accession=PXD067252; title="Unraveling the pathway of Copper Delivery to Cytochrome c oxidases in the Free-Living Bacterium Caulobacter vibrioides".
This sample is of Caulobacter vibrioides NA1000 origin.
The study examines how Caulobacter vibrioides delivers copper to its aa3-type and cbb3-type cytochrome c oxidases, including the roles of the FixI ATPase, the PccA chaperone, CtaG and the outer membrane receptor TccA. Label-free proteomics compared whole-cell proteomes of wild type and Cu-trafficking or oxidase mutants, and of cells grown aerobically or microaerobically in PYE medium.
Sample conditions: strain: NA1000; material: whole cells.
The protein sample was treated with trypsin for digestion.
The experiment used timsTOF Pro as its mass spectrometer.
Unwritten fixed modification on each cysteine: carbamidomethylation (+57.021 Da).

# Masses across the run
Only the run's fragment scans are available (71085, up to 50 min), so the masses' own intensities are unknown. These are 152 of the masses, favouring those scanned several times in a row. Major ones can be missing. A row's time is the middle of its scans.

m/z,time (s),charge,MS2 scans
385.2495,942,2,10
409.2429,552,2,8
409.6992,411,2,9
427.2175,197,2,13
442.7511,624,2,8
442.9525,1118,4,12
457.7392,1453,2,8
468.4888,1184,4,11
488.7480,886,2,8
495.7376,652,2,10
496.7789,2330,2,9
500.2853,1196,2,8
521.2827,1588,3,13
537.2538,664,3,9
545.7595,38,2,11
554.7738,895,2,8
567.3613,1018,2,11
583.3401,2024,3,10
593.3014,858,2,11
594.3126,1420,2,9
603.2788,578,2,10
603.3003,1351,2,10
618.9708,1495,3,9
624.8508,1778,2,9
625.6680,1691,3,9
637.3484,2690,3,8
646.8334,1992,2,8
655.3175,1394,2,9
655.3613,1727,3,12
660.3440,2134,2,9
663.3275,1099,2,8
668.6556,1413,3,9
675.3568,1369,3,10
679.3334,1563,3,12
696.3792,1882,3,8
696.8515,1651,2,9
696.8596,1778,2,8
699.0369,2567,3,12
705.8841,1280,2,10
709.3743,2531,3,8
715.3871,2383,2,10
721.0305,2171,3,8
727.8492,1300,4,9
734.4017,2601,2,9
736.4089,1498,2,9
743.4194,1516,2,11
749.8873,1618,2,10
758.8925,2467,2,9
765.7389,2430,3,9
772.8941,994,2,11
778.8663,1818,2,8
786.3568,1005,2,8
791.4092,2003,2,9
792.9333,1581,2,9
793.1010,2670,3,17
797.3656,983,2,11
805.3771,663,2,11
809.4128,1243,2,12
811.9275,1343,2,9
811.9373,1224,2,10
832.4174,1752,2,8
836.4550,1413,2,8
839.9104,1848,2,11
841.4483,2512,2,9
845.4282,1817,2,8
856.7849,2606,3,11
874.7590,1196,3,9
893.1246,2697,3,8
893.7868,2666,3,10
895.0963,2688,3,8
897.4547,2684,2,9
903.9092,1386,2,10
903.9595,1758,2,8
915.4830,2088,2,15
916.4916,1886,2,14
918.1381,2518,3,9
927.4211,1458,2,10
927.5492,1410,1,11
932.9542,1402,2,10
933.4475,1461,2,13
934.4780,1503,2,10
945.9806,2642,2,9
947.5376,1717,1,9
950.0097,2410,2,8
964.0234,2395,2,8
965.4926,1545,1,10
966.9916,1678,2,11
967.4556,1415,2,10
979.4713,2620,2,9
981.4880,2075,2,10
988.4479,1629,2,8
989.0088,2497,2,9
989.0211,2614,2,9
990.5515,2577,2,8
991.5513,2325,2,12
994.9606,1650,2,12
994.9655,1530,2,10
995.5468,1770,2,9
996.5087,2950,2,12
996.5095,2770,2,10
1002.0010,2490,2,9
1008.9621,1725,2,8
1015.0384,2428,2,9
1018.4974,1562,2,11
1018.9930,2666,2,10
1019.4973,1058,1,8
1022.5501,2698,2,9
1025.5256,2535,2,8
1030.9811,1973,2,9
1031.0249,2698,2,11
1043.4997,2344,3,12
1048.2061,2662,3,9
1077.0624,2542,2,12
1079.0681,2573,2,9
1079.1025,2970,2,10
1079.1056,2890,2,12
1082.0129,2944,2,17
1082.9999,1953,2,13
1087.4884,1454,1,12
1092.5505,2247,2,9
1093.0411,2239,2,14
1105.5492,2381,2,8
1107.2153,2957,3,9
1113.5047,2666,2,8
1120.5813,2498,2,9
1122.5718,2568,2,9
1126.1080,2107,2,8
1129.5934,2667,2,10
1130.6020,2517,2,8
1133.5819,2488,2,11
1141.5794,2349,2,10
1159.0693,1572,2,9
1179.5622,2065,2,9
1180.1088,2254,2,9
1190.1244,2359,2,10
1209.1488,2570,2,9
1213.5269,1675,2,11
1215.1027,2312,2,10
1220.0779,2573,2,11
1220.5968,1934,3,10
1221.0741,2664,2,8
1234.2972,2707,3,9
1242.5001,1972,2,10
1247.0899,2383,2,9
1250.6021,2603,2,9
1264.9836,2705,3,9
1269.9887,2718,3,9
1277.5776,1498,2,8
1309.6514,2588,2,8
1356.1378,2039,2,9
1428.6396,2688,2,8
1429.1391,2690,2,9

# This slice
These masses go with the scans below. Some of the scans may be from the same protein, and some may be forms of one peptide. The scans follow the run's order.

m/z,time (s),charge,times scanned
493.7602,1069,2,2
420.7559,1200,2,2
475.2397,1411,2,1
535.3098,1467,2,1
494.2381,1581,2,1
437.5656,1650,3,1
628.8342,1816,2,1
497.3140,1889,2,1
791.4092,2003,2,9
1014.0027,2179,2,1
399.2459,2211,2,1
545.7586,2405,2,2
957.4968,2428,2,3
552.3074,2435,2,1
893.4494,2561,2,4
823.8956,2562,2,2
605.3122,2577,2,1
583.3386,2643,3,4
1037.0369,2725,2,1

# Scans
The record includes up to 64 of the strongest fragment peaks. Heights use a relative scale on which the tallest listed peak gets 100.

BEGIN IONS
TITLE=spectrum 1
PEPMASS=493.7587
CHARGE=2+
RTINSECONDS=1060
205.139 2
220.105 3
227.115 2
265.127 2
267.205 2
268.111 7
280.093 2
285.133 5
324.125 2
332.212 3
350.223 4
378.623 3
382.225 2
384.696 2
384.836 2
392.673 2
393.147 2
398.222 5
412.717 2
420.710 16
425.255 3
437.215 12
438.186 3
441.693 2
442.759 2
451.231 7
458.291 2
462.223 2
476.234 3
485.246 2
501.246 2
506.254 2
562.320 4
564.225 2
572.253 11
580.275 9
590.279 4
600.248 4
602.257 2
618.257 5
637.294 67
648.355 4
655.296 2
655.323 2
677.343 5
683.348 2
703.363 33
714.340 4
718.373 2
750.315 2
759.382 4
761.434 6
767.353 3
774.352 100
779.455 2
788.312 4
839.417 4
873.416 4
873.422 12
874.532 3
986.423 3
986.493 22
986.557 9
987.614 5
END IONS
Suggested sequence: LVHGEFER
ID confidence: confident
Competing matches: none in contention
Protein: 5-methyltetrahydropteroyltriglutamate--homocysteine methyltransferase (metE, Q9AAW1)
Fragment assignments: y3 (451.231), y4 (580.275), y5 (637.294), y6 (774.352), y7 (873.422), y7++ (437.215), b3 (350.223), b6 (683.348), b3-H2O (332.212), p-NH3++ (485.246)

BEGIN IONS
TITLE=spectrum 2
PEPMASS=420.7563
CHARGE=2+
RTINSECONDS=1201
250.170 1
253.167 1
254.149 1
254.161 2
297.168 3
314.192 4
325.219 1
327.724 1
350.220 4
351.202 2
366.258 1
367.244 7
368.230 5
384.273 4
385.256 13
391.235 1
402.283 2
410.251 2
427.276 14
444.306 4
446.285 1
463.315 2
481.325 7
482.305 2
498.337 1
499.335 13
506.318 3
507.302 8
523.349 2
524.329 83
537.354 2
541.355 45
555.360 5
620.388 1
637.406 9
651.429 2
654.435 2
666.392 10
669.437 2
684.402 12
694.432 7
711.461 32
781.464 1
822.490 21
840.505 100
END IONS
Suggested sequence: EGLPLRR
ID confidence: fairly confident
Competing matches: none in contention
Protein: 5-methyltetrahydropteroyltriglutamate--homocysteine methyltransferase (metE, Q9AAW1)
Fragment assignments: y3 (444.306), y4 (541.355), y5 (654.435), y5++ (327.724), y6 (711.461), b6 (666.392), y2-NH3 (314.192), y3-NH3 (427.276), y4-H2O (523.349), y4-NH3 (524.329), y5-NH3 (637.406), y6-NH3 (694.432), p (840.505), internal PLR (367.244)

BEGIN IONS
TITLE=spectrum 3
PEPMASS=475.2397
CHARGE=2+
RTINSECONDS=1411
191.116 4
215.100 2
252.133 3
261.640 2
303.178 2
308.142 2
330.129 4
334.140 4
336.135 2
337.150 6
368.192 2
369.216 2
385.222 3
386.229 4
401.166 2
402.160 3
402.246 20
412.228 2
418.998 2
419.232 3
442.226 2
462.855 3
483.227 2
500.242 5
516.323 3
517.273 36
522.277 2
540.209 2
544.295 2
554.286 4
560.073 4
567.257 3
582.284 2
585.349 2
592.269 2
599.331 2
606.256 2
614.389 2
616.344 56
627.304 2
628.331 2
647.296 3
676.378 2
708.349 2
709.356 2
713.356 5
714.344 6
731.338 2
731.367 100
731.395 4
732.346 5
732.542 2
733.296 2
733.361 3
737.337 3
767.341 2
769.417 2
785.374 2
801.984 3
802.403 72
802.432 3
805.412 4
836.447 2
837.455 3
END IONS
Suggested sequence: FADVDVQR
ID confidence: confident
Competing matches: none in contention
Protein: Glutamine-dependent NAD(+) synthetase (nadE, A0A0H3CE54)
Fragment assignments: y2 (303.178), y3 (402.246), y4 (517.273), y5 (616.344), y6 (731.367), y7 (802.403), b3 (334.140), y3-NH3 (385.222), y4-NH3 (500.242), y6-H2O (713.356), y6-NH3 (714.344), y7-NH3 (785.374), a2 (191.116), internal DVD (330.129), internal ADVD (401.166)

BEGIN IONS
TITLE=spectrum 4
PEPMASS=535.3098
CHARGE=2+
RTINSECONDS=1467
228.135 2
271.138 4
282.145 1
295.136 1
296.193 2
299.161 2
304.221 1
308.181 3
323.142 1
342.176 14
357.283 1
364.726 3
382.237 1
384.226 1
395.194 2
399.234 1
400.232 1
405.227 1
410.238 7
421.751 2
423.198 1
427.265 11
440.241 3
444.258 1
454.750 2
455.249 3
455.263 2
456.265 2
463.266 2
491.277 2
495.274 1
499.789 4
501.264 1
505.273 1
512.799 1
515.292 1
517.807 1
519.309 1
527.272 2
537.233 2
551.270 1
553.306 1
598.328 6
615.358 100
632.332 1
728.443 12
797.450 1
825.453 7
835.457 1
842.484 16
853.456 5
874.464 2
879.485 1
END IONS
Suggested sequence: no peptide assigned

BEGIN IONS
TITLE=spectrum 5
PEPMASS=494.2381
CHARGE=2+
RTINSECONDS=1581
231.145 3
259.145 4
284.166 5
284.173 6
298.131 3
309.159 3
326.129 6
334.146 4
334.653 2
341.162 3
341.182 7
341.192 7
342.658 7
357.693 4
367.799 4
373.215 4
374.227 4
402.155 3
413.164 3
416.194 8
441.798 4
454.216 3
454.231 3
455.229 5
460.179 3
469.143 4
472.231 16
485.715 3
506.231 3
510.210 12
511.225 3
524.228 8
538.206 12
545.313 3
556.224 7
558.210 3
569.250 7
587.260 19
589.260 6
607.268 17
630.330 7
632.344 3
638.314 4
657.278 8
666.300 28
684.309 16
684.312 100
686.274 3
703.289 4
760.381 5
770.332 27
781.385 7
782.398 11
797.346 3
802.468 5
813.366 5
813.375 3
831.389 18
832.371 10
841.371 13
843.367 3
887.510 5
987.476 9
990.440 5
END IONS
Suggested sequence: GVFPDMGHK
ID confidence: confident
Competing matches: none in contention
Protein: Phosphinothricin N-acetyltransferase (CCNA_00984, A0A0H3C6W1)
Fragment assignments: y2 (284.173), y3 (341.192), y4 (472.231), y5 (587.260), y6 (684.312), y6++ (342.658), y7 (831.389), y7++ (416.194), b8 (841.371), y5-H2O (569.250), y6-H2O (666.300), y6-NH3++ (334.146), y7-H2O (813.375), a8 (813.366), p (987.476), internal MGH (326.129), internal PDMGH (538.206)

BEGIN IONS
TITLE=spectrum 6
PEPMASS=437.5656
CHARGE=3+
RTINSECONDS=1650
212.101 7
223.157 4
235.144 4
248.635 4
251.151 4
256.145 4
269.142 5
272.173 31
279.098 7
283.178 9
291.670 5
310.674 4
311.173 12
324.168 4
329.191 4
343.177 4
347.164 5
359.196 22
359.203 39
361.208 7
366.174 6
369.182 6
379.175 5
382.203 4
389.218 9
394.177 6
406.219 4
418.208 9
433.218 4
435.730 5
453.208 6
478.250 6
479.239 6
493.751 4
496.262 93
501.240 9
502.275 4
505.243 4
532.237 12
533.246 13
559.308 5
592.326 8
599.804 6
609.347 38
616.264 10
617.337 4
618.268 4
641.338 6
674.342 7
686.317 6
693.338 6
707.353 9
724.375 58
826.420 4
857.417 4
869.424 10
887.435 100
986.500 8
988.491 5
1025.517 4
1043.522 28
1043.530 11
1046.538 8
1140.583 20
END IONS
Suggested sequence: IGPGVYDIHSPR
ID confidence: confident
Competing matches: none in contention
Protein: 5-methyltetrahydropteroyltriglutamate--homocysteine methyltransferase (metE, Q9AAW1)
Fragment assignments: y2 (272.173), y3 (359.203), y4 (496.262), y4++ (248.635), y5 (609.347), y6 (724.375), y7 (887.435), y8 (986.500), y8++ (493.751), y9 (1043.530), y10 (1140.583), y4-H2O (478.250), y4-NH3 (479.239), y5-NH3 (592.326), y6-NH3 (707.353), y7-H2O (869.424), y9-H2O (1025.517), internal GPG (212.101), internal IH-CO (223.157), internal IH (251.151), internal YD (279.098), internal GPGV (311.173), internal DIHS (453.208), internal PGVYD (532.237)

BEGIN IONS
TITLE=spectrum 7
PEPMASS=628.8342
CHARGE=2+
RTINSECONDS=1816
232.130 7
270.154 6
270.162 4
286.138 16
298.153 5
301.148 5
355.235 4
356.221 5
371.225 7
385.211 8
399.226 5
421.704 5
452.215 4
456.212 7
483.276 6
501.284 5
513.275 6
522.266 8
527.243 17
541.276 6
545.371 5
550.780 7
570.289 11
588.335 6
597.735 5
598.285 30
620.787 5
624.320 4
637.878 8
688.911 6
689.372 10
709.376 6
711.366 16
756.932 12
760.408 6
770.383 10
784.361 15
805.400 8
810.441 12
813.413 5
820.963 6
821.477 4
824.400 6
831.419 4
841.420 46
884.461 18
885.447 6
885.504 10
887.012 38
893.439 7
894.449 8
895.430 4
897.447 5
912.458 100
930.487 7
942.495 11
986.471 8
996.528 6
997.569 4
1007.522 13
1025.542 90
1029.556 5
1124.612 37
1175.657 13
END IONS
Suggested sequence: KWPETQAAIVN
ID confidence: confident
Competing matches: none in contention
Protein: 5-methyltetrahydropteroyltriglutamate--homocysteine methyltransferase (metE, Q9AAW1)
Fragment assignments: y2 (232.130), y9 (942.495), b4 (541.276), b6 (770.383), b7 (841.420), b8 (912.458), b9 (1025.542), b9++ (513.275), b10 (1124.612), y4-NH3 (399.226), b2-NH3 (298.153), b5-H2O (624.320), b7-NH3 (824.400), b8-H2O (894.449), b8-NH3 (895.430), a8 (884.461), internal AAIV (355.235), internal PETQ (456.212), internal PETQA (527.243), internal PETQAA (598.285)

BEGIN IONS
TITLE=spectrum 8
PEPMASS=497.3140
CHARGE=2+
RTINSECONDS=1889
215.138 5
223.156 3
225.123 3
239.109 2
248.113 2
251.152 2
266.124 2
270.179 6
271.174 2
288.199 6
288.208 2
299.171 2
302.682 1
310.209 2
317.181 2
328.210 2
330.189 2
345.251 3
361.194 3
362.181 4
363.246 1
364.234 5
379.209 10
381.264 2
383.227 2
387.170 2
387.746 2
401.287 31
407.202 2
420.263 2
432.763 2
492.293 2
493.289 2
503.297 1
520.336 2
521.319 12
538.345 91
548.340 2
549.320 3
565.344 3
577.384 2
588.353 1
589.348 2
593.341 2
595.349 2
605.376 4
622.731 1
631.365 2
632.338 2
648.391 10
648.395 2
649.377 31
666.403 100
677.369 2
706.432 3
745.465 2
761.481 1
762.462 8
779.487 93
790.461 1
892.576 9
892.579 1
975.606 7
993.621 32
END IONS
Suggested sequence: TLIQHLIR
ID confidence: confident
Competing matches: none in contention
Protein: Glutamine-dependent NAD(+) synthetase (nadE, A0A0H3CE54)
Fragment assignments: y2 (288.199), y3 (401.287), y4 (538.345), y5 (666.403), y6 (779.487), y7 (892.576), b2 (215.138), b5 (593.341), b6 (706.432), y2-NH3 (271.174), y4-H2O (520.336), y4-NH3 (521.319), y5-NH3 (649.377), y6-NH3 (762.462), b3-H2O (310.209), a5 (565.344), p (993.621), internal HL-CO (223.156), internal HL (251.152), internal QH (266.124), internal HLI (364.234), internal IQH (379.209), internal LIQH (492.293)

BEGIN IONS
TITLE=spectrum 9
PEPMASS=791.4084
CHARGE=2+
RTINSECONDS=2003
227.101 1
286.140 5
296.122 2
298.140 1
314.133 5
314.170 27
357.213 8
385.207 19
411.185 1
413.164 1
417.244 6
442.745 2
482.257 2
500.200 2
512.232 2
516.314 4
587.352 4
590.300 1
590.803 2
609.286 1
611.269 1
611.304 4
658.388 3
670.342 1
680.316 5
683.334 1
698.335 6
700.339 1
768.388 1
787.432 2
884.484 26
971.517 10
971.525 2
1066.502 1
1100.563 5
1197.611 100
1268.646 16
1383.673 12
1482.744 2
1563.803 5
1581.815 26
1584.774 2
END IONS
Suggested sequence: VVDAPESPEAAVLER
ID confidence: confident
Competing matches: none in contention
Protein: NADPH-dependent 7-cyano-7-deazaguanine reductase (queF, B8H0X4)
Fragment assignments: y3 (417.244), y4 (516.314), y5 (587.352), y6 (658.388), y7 (787.432), y8 (884.484), y8++ (442.745), y9 (971.517), y10 (1100.563), y11 (1197.611), y12 (1268.646), y13 (1383.673), y14 (1482.744), b3 (314.170), b4 (385.207), b5 (482.257), b6 (611.304), b7 (698.335), b11 (1066.502), y11-H2O++ (590.300), y13-H2O++ (683.334), a4 (357.213), a7 (670.342), p (1581.815), internal PE (227.101), internal VDA (286.140), internal PES-H2O (296.122), internal APE (298.140), internal PES (314.133), internal PESP (411.185), internal DAPE (413.164), internal PESPEA (611.269), y11-H2O++ isotope (590.803)

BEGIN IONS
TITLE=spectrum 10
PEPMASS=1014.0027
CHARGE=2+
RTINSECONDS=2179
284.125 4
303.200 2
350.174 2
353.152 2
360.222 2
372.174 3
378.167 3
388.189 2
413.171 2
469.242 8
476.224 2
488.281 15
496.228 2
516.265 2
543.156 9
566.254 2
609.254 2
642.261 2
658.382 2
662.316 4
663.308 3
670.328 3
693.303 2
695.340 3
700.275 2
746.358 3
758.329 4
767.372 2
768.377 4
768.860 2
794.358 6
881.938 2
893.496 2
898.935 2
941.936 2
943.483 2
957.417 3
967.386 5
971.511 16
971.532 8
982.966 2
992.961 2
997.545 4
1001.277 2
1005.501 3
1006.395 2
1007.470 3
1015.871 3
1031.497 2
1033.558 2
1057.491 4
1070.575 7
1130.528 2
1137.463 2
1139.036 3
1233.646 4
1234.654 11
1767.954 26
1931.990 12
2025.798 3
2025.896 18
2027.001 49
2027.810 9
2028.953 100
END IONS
Suggested sequence: YTVEDSVYVSPEAVGAGVGK
ID confidence: fairly confident
Competing matches: none in contention
Protein: Phosphinothricin N-acetyltransferase (CCNA_00984, A0A0H3C6W1)
Fragment assignments: y3 (303.200), y4 (360.222), y6 (488.281), y8 (658.382), y11 (971.511), y12 (1070.575), y13 (1233.646), y18++ (881.938), b7 (794.358), b8 (957.417), p-NH3++ (1005.501)

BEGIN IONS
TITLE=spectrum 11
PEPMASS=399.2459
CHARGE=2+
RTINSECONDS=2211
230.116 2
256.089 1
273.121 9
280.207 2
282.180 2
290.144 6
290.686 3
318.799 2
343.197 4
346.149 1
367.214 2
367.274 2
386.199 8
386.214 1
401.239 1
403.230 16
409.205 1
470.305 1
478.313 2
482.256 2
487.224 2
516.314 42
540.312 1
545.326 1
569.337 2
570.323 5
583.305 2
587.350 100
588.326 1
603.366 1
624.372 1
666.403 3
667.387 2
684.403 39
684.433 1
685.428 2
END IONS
Suggested sequence: LPALLDR
ID confidence: confident
Competing matches: none in contention
Protein: 5-methyltetrahydropteroyltriglutamate--homocysteine methyltransferase (metE, Q9AAW1)
Fragment assignments: y2 (290.144), y3 (403.230), y4 (516.314), y5 (587.350), y6 (684.403), b3 (282.180), y2-NH3 (273.121), y3-NH3 (386.199), y5-H2O (569.337), y5-NH3 (570.323), y6-H2O (666.403)

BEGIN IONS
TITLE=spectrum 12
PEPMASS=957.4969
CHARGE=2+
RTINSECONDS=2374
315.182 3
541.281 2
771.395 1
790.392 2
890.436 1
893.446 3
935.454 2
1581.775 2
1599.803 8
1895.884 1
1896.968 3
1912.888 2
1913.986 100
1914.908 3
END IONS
Suggested sequence: KWPETQAAIVNMVEAAR
ID confidence: fairly confident
Competing matches: none in contention
Protein: 5-methyltetrahydropteroyltriglutamate--homocysteine methyltransferase (metE, Q9AAW1)
Fragment assignments: y7 (790.392), y15 (1599.803), y16++ (893.446), b2 (315.182), b4 (541.281), y15-H2O (1581.775), p (1913.986)

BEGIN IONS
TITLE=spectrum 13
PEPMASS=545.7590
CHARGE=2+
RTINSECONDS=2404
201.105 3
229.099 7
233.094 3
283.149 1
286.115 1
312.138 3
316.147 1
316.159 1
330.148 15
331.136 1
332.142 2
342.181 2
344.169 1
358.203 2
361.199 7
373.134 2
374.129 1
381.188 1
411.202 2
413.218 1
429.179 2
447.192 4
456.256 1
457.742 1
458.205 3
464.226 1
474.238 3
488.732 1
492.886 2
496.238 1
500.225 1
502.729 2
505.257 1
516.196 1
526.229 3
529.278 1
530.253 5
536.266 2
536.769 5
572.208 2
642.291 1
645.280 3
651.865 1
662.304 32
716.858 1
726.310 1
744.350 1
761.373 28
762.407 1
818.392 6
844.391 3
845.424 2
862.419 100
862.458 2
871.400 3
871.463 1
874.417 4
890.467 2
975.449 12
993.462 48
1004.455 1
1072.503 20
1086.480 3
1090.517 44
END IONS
Suggested sequence: PMTVDWWR
ID confidence: confident
Competing matches: none in contention
Protein: 5-methyltetrahydropteroyltriglutamate--homocysteine methyltransferase (metE, Q9AAW1)
Fragment assignments: y2 (361.199), y4 (662.304), y5 (761.373), y5++ (381.188), y6 (862.419), y7 (993.462), b2 (229.099), b3 (330.148), y2-NH3 (344.169), y3-NH3 (530.253), y4-NH3 (645.280), y5-NH3 (744.350), y7-H2O (975.449), b3-H2O (312.138), b4-H2O (411.202), b5-H2O (526.229), a2 (201.105), p (1090.517), internal MT (233.094), internal MTVD (447.192)

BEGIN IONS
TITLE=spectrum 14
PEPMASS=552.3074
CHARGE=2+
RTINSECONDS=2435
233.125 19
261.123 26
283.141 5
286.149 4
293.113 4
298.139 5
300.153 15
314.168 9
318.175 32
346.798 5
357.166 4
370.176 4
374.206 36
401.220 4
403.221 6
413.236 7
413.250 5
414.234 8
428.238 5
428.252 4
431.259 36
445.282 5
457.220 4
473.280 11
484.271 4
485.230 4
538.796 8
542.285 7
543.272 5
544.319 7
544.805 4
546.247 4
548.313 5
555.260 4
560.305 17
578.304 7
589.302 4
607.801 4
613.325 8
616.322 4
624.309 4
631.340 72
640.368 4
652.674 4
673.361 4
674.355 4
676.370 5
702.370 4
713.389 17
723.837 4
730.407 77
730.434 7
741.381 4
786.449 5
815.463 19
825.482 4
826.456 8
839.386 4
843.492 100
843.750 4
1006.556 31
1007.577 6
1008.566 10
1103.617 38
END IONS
Suggested sequence: PYLVAELNGK
ID confidence: confident
Competing matches: none in contention
Protein: Phosphinothricin N-acetyltransferase (CCNA_00984, A0A0H3C6W1)
Fragment assignments: y3 (318.175), y4 (431.259), y5 (560.305), y6 (631.340), y7 (730.407), y8 (843.492), y9 (1006.556), b2 (261.123), b3 (374.206), b4 (473.280), b5 (544.319), b6 (673.361), b7 (786.449), y4-NH3 (414.234), y5-H2O (542.285), y5-NH3 (543.272), y6-H2O (613.325), y7-NH3 (713.389), y8-H2O (825.482), y8-NH3 (826.456), y8-H2O++ (413.250), a2 (233.125), a4 (445.282), internal VAE (300.153), internal AEL (314.168), internal LVAE (413.236)

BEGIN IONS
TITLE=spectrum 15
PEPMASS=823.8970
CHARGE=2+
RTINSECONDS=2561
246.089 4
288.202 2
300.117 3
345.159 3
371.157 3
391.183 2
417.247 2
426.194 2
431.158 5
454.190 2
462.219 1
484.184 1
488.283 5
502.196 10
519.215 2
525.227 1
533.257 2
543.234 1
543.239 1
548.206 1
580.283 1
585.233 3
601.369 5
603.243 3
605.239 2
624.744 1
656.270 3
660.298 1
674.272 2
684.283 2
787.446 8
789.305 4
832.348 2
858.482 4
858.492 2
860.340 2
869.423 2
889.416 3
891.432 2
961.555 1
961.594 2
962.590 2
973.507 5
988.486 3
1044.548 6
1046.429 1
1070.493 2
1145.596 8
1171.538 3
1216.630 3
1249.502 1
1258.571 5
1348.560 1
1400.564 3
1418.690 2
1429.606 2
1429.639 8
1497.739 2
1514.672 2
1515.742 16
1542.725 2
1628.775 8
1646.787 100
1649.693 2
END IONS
Suggested sequence: MPSDATADAWLAELR
ID confidence: confident
Competing matches: none in contention
Protein: Glutamine-dependent NAD(+) synthetase (nadE, A0A0H3CE54)
Fragment assignments: y2 (288.202), y3 (417.247), y4 (488.283), y5 (601.369), y6 (787.446), y7 (858.482), y8 (973.507), y9 (1044.548), y10 (1145.596), y11 (1216.630), y13 (1418.690), y14 (1515.742), b4 (431.158), b5 (502.196), b6 (603.243), b7 (674.272), b8 (789.305), b9 (860.340), b10 (1046.429), y14-H2O (1497.739), b5-H2O (484.184), b6-H2O (585.233), b7-H2O (656.270), a9 (832.348), p (1646.787), internal PSD (300.117), internal PSDA (371.157), internal PSDATA (543.239)

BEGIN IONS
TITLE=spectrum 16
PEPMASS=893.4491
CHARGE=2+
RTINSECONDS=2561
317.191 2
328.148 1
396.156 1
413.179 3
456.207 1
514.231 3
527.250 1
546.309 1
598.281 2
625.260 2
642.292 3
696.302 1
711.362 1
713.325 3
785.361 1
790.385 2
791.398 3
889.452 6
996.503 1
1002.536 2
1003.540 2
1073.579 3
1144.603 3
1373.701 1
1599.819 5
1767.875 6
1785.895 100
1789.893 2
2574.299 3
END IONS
Compared with scan 12, this peptide measures about 128.10 Da lighter. Recurring here: that scan's y7 and y15. Moved by the same mass: scan 12's b4 to 413.179 (b3 here).
Suggested sequence: WPETQAAIVNMVEAAR
ID confidence: confident
Competing matches: none in contention
Protein: 5-methyltetrahydropteroyltriglutamate--homocysteine methyltransferase (metE, Q9AAW1)
Fragment assignments: y3 (317.191), y7 (790.385), y8 (889.452), y9 (1002.536), y10 (1073.579), y11 (1144.603), y13 (1373.701), y15 (1599.819), b3 (413.179), b4 (514.231), b5 (642.292), b6 (713.325), b9 (996.503), y15-H2O++ (791.398), b5-NH3 (625.260), b6-NH3 (696.302), p (1785.895), internal PET (328.148), internal PETQ (456.207), internal PETQAA (598.281)

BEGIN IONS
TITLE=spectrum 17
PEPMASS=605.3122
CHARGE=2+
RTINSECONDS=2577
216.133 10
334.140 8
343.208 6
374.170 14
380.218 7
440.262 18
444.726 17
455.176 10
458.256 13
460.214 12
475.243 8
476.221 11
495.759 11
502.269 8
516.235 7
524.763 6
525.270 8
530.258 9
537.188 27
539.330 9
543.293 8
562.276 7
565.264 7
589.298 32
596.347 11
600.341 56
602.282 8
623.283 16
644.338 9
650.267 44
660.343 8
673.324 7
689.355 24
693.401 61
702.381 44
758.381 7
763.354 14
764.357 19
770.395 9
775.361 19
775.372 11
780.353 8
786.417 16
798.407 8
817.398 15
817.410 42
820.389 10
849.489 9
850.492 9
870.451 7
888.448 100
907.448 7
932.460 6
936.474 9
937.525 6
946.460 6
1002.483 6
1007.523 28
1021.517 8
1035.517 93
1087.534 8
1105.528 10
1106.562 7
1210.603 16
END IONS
Suggested sequence: SKMELLDAFVG
ID confidence: confident
Competing matches: none in contention
Protein: 5-methyltetrahydropteroyltriglutamate--homocysteine methyltransferase (metE, Q9AAW1)
Fragment assignments: b2 (216.133), b4 (476.221), b5 (589.298), b6 (702.381), b7 (817.410), b8 (888.448), b8++ (444.726), b9 (1035.517), a9 (1007.523), internal DAF (334.140), internal MEL (374.170), internal KMEL (502.269)

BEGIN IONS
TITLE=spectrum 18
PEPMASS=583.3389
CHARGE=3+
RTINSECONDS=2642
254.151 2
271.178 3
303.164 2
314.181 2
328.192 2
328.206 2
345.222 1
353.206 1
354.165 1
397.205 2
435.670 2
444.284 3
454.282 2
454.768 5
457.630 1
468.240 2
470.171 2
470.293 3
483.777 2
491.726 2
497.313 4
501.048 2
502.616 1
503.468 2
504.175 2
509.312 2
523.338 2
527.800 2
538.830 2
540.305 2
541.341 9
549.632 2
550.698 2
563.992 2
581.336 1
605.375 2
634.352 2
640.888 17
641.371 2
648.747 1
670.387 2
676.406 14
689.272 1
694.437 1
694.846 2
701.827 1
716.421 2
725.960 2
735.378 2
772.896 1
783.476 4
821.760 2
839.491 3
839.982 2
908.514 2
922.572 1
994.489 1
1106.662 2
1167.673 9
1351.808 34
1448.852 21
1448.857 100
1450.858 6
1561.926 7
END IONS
Suggested sequence: ADLPALLDRLEPVVAR
ID confidence: confident
Competing matches: none in contention
Protein: 5-methyltetrahydropteroyltriglutamate--homocysteine methyltransferase (metE, Q9AAW1)
Fragment assignments: y3 (345.222), y5 (541.341), y5++ (271.178), y6 (670.387), y7 (783.476), y8++ (470.293), y9++ (527.800), y10 (1167.673), y11++ (640.888), y12 (1351.808), y12++ (676.406), y13 (1448.857), y14 (1561.926), b4 (397.205), b5 (468.240), b6 (581.336), y3-NH3 (328.192), y13-NH3++ (716.421)

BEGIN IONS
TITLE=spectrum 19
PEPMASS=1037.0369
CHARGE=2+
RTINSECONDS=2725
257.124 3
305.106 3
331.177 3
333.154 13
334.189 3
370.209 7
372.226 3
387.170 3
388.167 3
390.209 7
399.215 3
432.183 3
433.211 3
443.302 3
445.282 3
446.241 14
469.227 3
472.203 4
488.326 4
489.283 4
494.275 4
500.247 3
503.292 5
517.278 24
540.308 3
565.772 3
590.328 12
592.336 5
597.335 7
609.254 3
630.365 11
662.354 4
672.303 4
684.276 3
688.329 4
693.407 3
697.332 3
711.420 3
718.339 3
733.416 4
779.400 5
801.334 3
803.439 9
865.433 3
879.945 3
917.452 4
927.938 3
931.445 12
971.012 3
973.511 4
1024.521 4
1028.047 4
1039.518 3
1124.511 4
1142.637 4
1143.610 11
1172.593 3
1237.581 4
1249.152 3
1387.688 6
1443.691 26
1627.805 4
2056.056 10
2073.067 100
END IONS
Suggested sequence: NAFLAIGDEPLEAAASLGASR
ID confidence: fairly confident
Competing matches: none in contention
Protein: Molybdenum transport system permease (CCNA_00332, A0A0H3C521)
Fragment assignments: y4 (390.209), y5 (503.292), y6 (590.328), y9 (803.439), y12 (1142.637), y15 (1443.691), y17 (1627.805), b3 (333.154), b4 (446.241), b5 (517.278), b6 (630.365), b9 (931.445), y20-H2O++ (971.012), b5-NH3 (500.247), a5 (489.283), p-H2O++ (1028.047), p (2073.067), internal FLAI (445.282), internal EPLE (469.227)

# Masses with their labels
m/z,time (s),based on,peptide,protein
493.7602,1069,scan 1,LVHGEFER,metE
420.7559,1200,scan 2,EGLPLRR,metE
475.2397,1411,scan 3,FADVDVQR,nadE
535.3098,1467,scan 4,unlabelled,-
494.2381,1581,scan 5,GVFPDMGHK,Phosphinothricin N-acetyltransferase (A0A0H3C6W1)
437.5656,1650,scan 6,IGPGVYDIHSPR,metE
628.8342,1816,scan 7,KWPETQAAIVN,metE
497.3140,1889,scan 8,TLIQHLIR,nadE
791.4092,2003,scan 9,VVDAPESPEAAVLER,queF
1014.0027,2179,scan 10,YTVEDSVYVSPEAVGAGVGK,Phosphinothricin N-acetyltransferase (A0A0H3C6W1)
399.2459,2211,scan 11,LPALLDR,metE
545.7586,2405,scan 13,PMTVDWWR,metE
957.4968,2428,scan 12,KWPETQAAIVNMVEAAR,metE
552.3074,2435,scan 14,PYLVAELNGK,Phosphinothricin N-acetyltransferase (A0A0H3C6W1)
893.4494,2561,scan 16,WPETQAAIVNMVEAAR,metE
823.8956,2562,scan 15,MPSDATADAWLAELR,nadE
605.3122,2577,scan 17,SKMELLDAFVG,metE
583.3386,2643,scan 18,ADLPALLDRLEPVVAR,metE
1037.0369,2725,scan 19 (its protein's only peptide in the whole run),NAFLAIGDEPLEAAASLGASR,Molybdenum transport system permease (A0A0H3C521) (rests on one peptide)

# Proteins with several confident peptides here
- Scans 1, 2, 6, 7, 11, 12, 13, 16, 17 and 18: 10 peptides of 5-methyltetrahydropteroyltriglutamate--homocysteine methyltransferase (metE, Q9AAW1). These scans cover residues 317-332, 504-511, 555-562, 629-635, 693-703, 710-721 and 756-772 of its 777 residues.
- Scans 3, 8 and 15: 3 peptides of Glutamine-dependent NAD(+) synthetase (nadE, A0A0H3CE54). These scans cover residues 275-282, 514-521 and 659-673 of its 678 residues.
- Scans 5, 10 and 14: 3 peptides of Phosphinothricin N-acetyltransferase (CCNA_00984, A0A0H3C6W1). These scans cover residues 54-63, 81-100 and 143-151 of its 183 residues.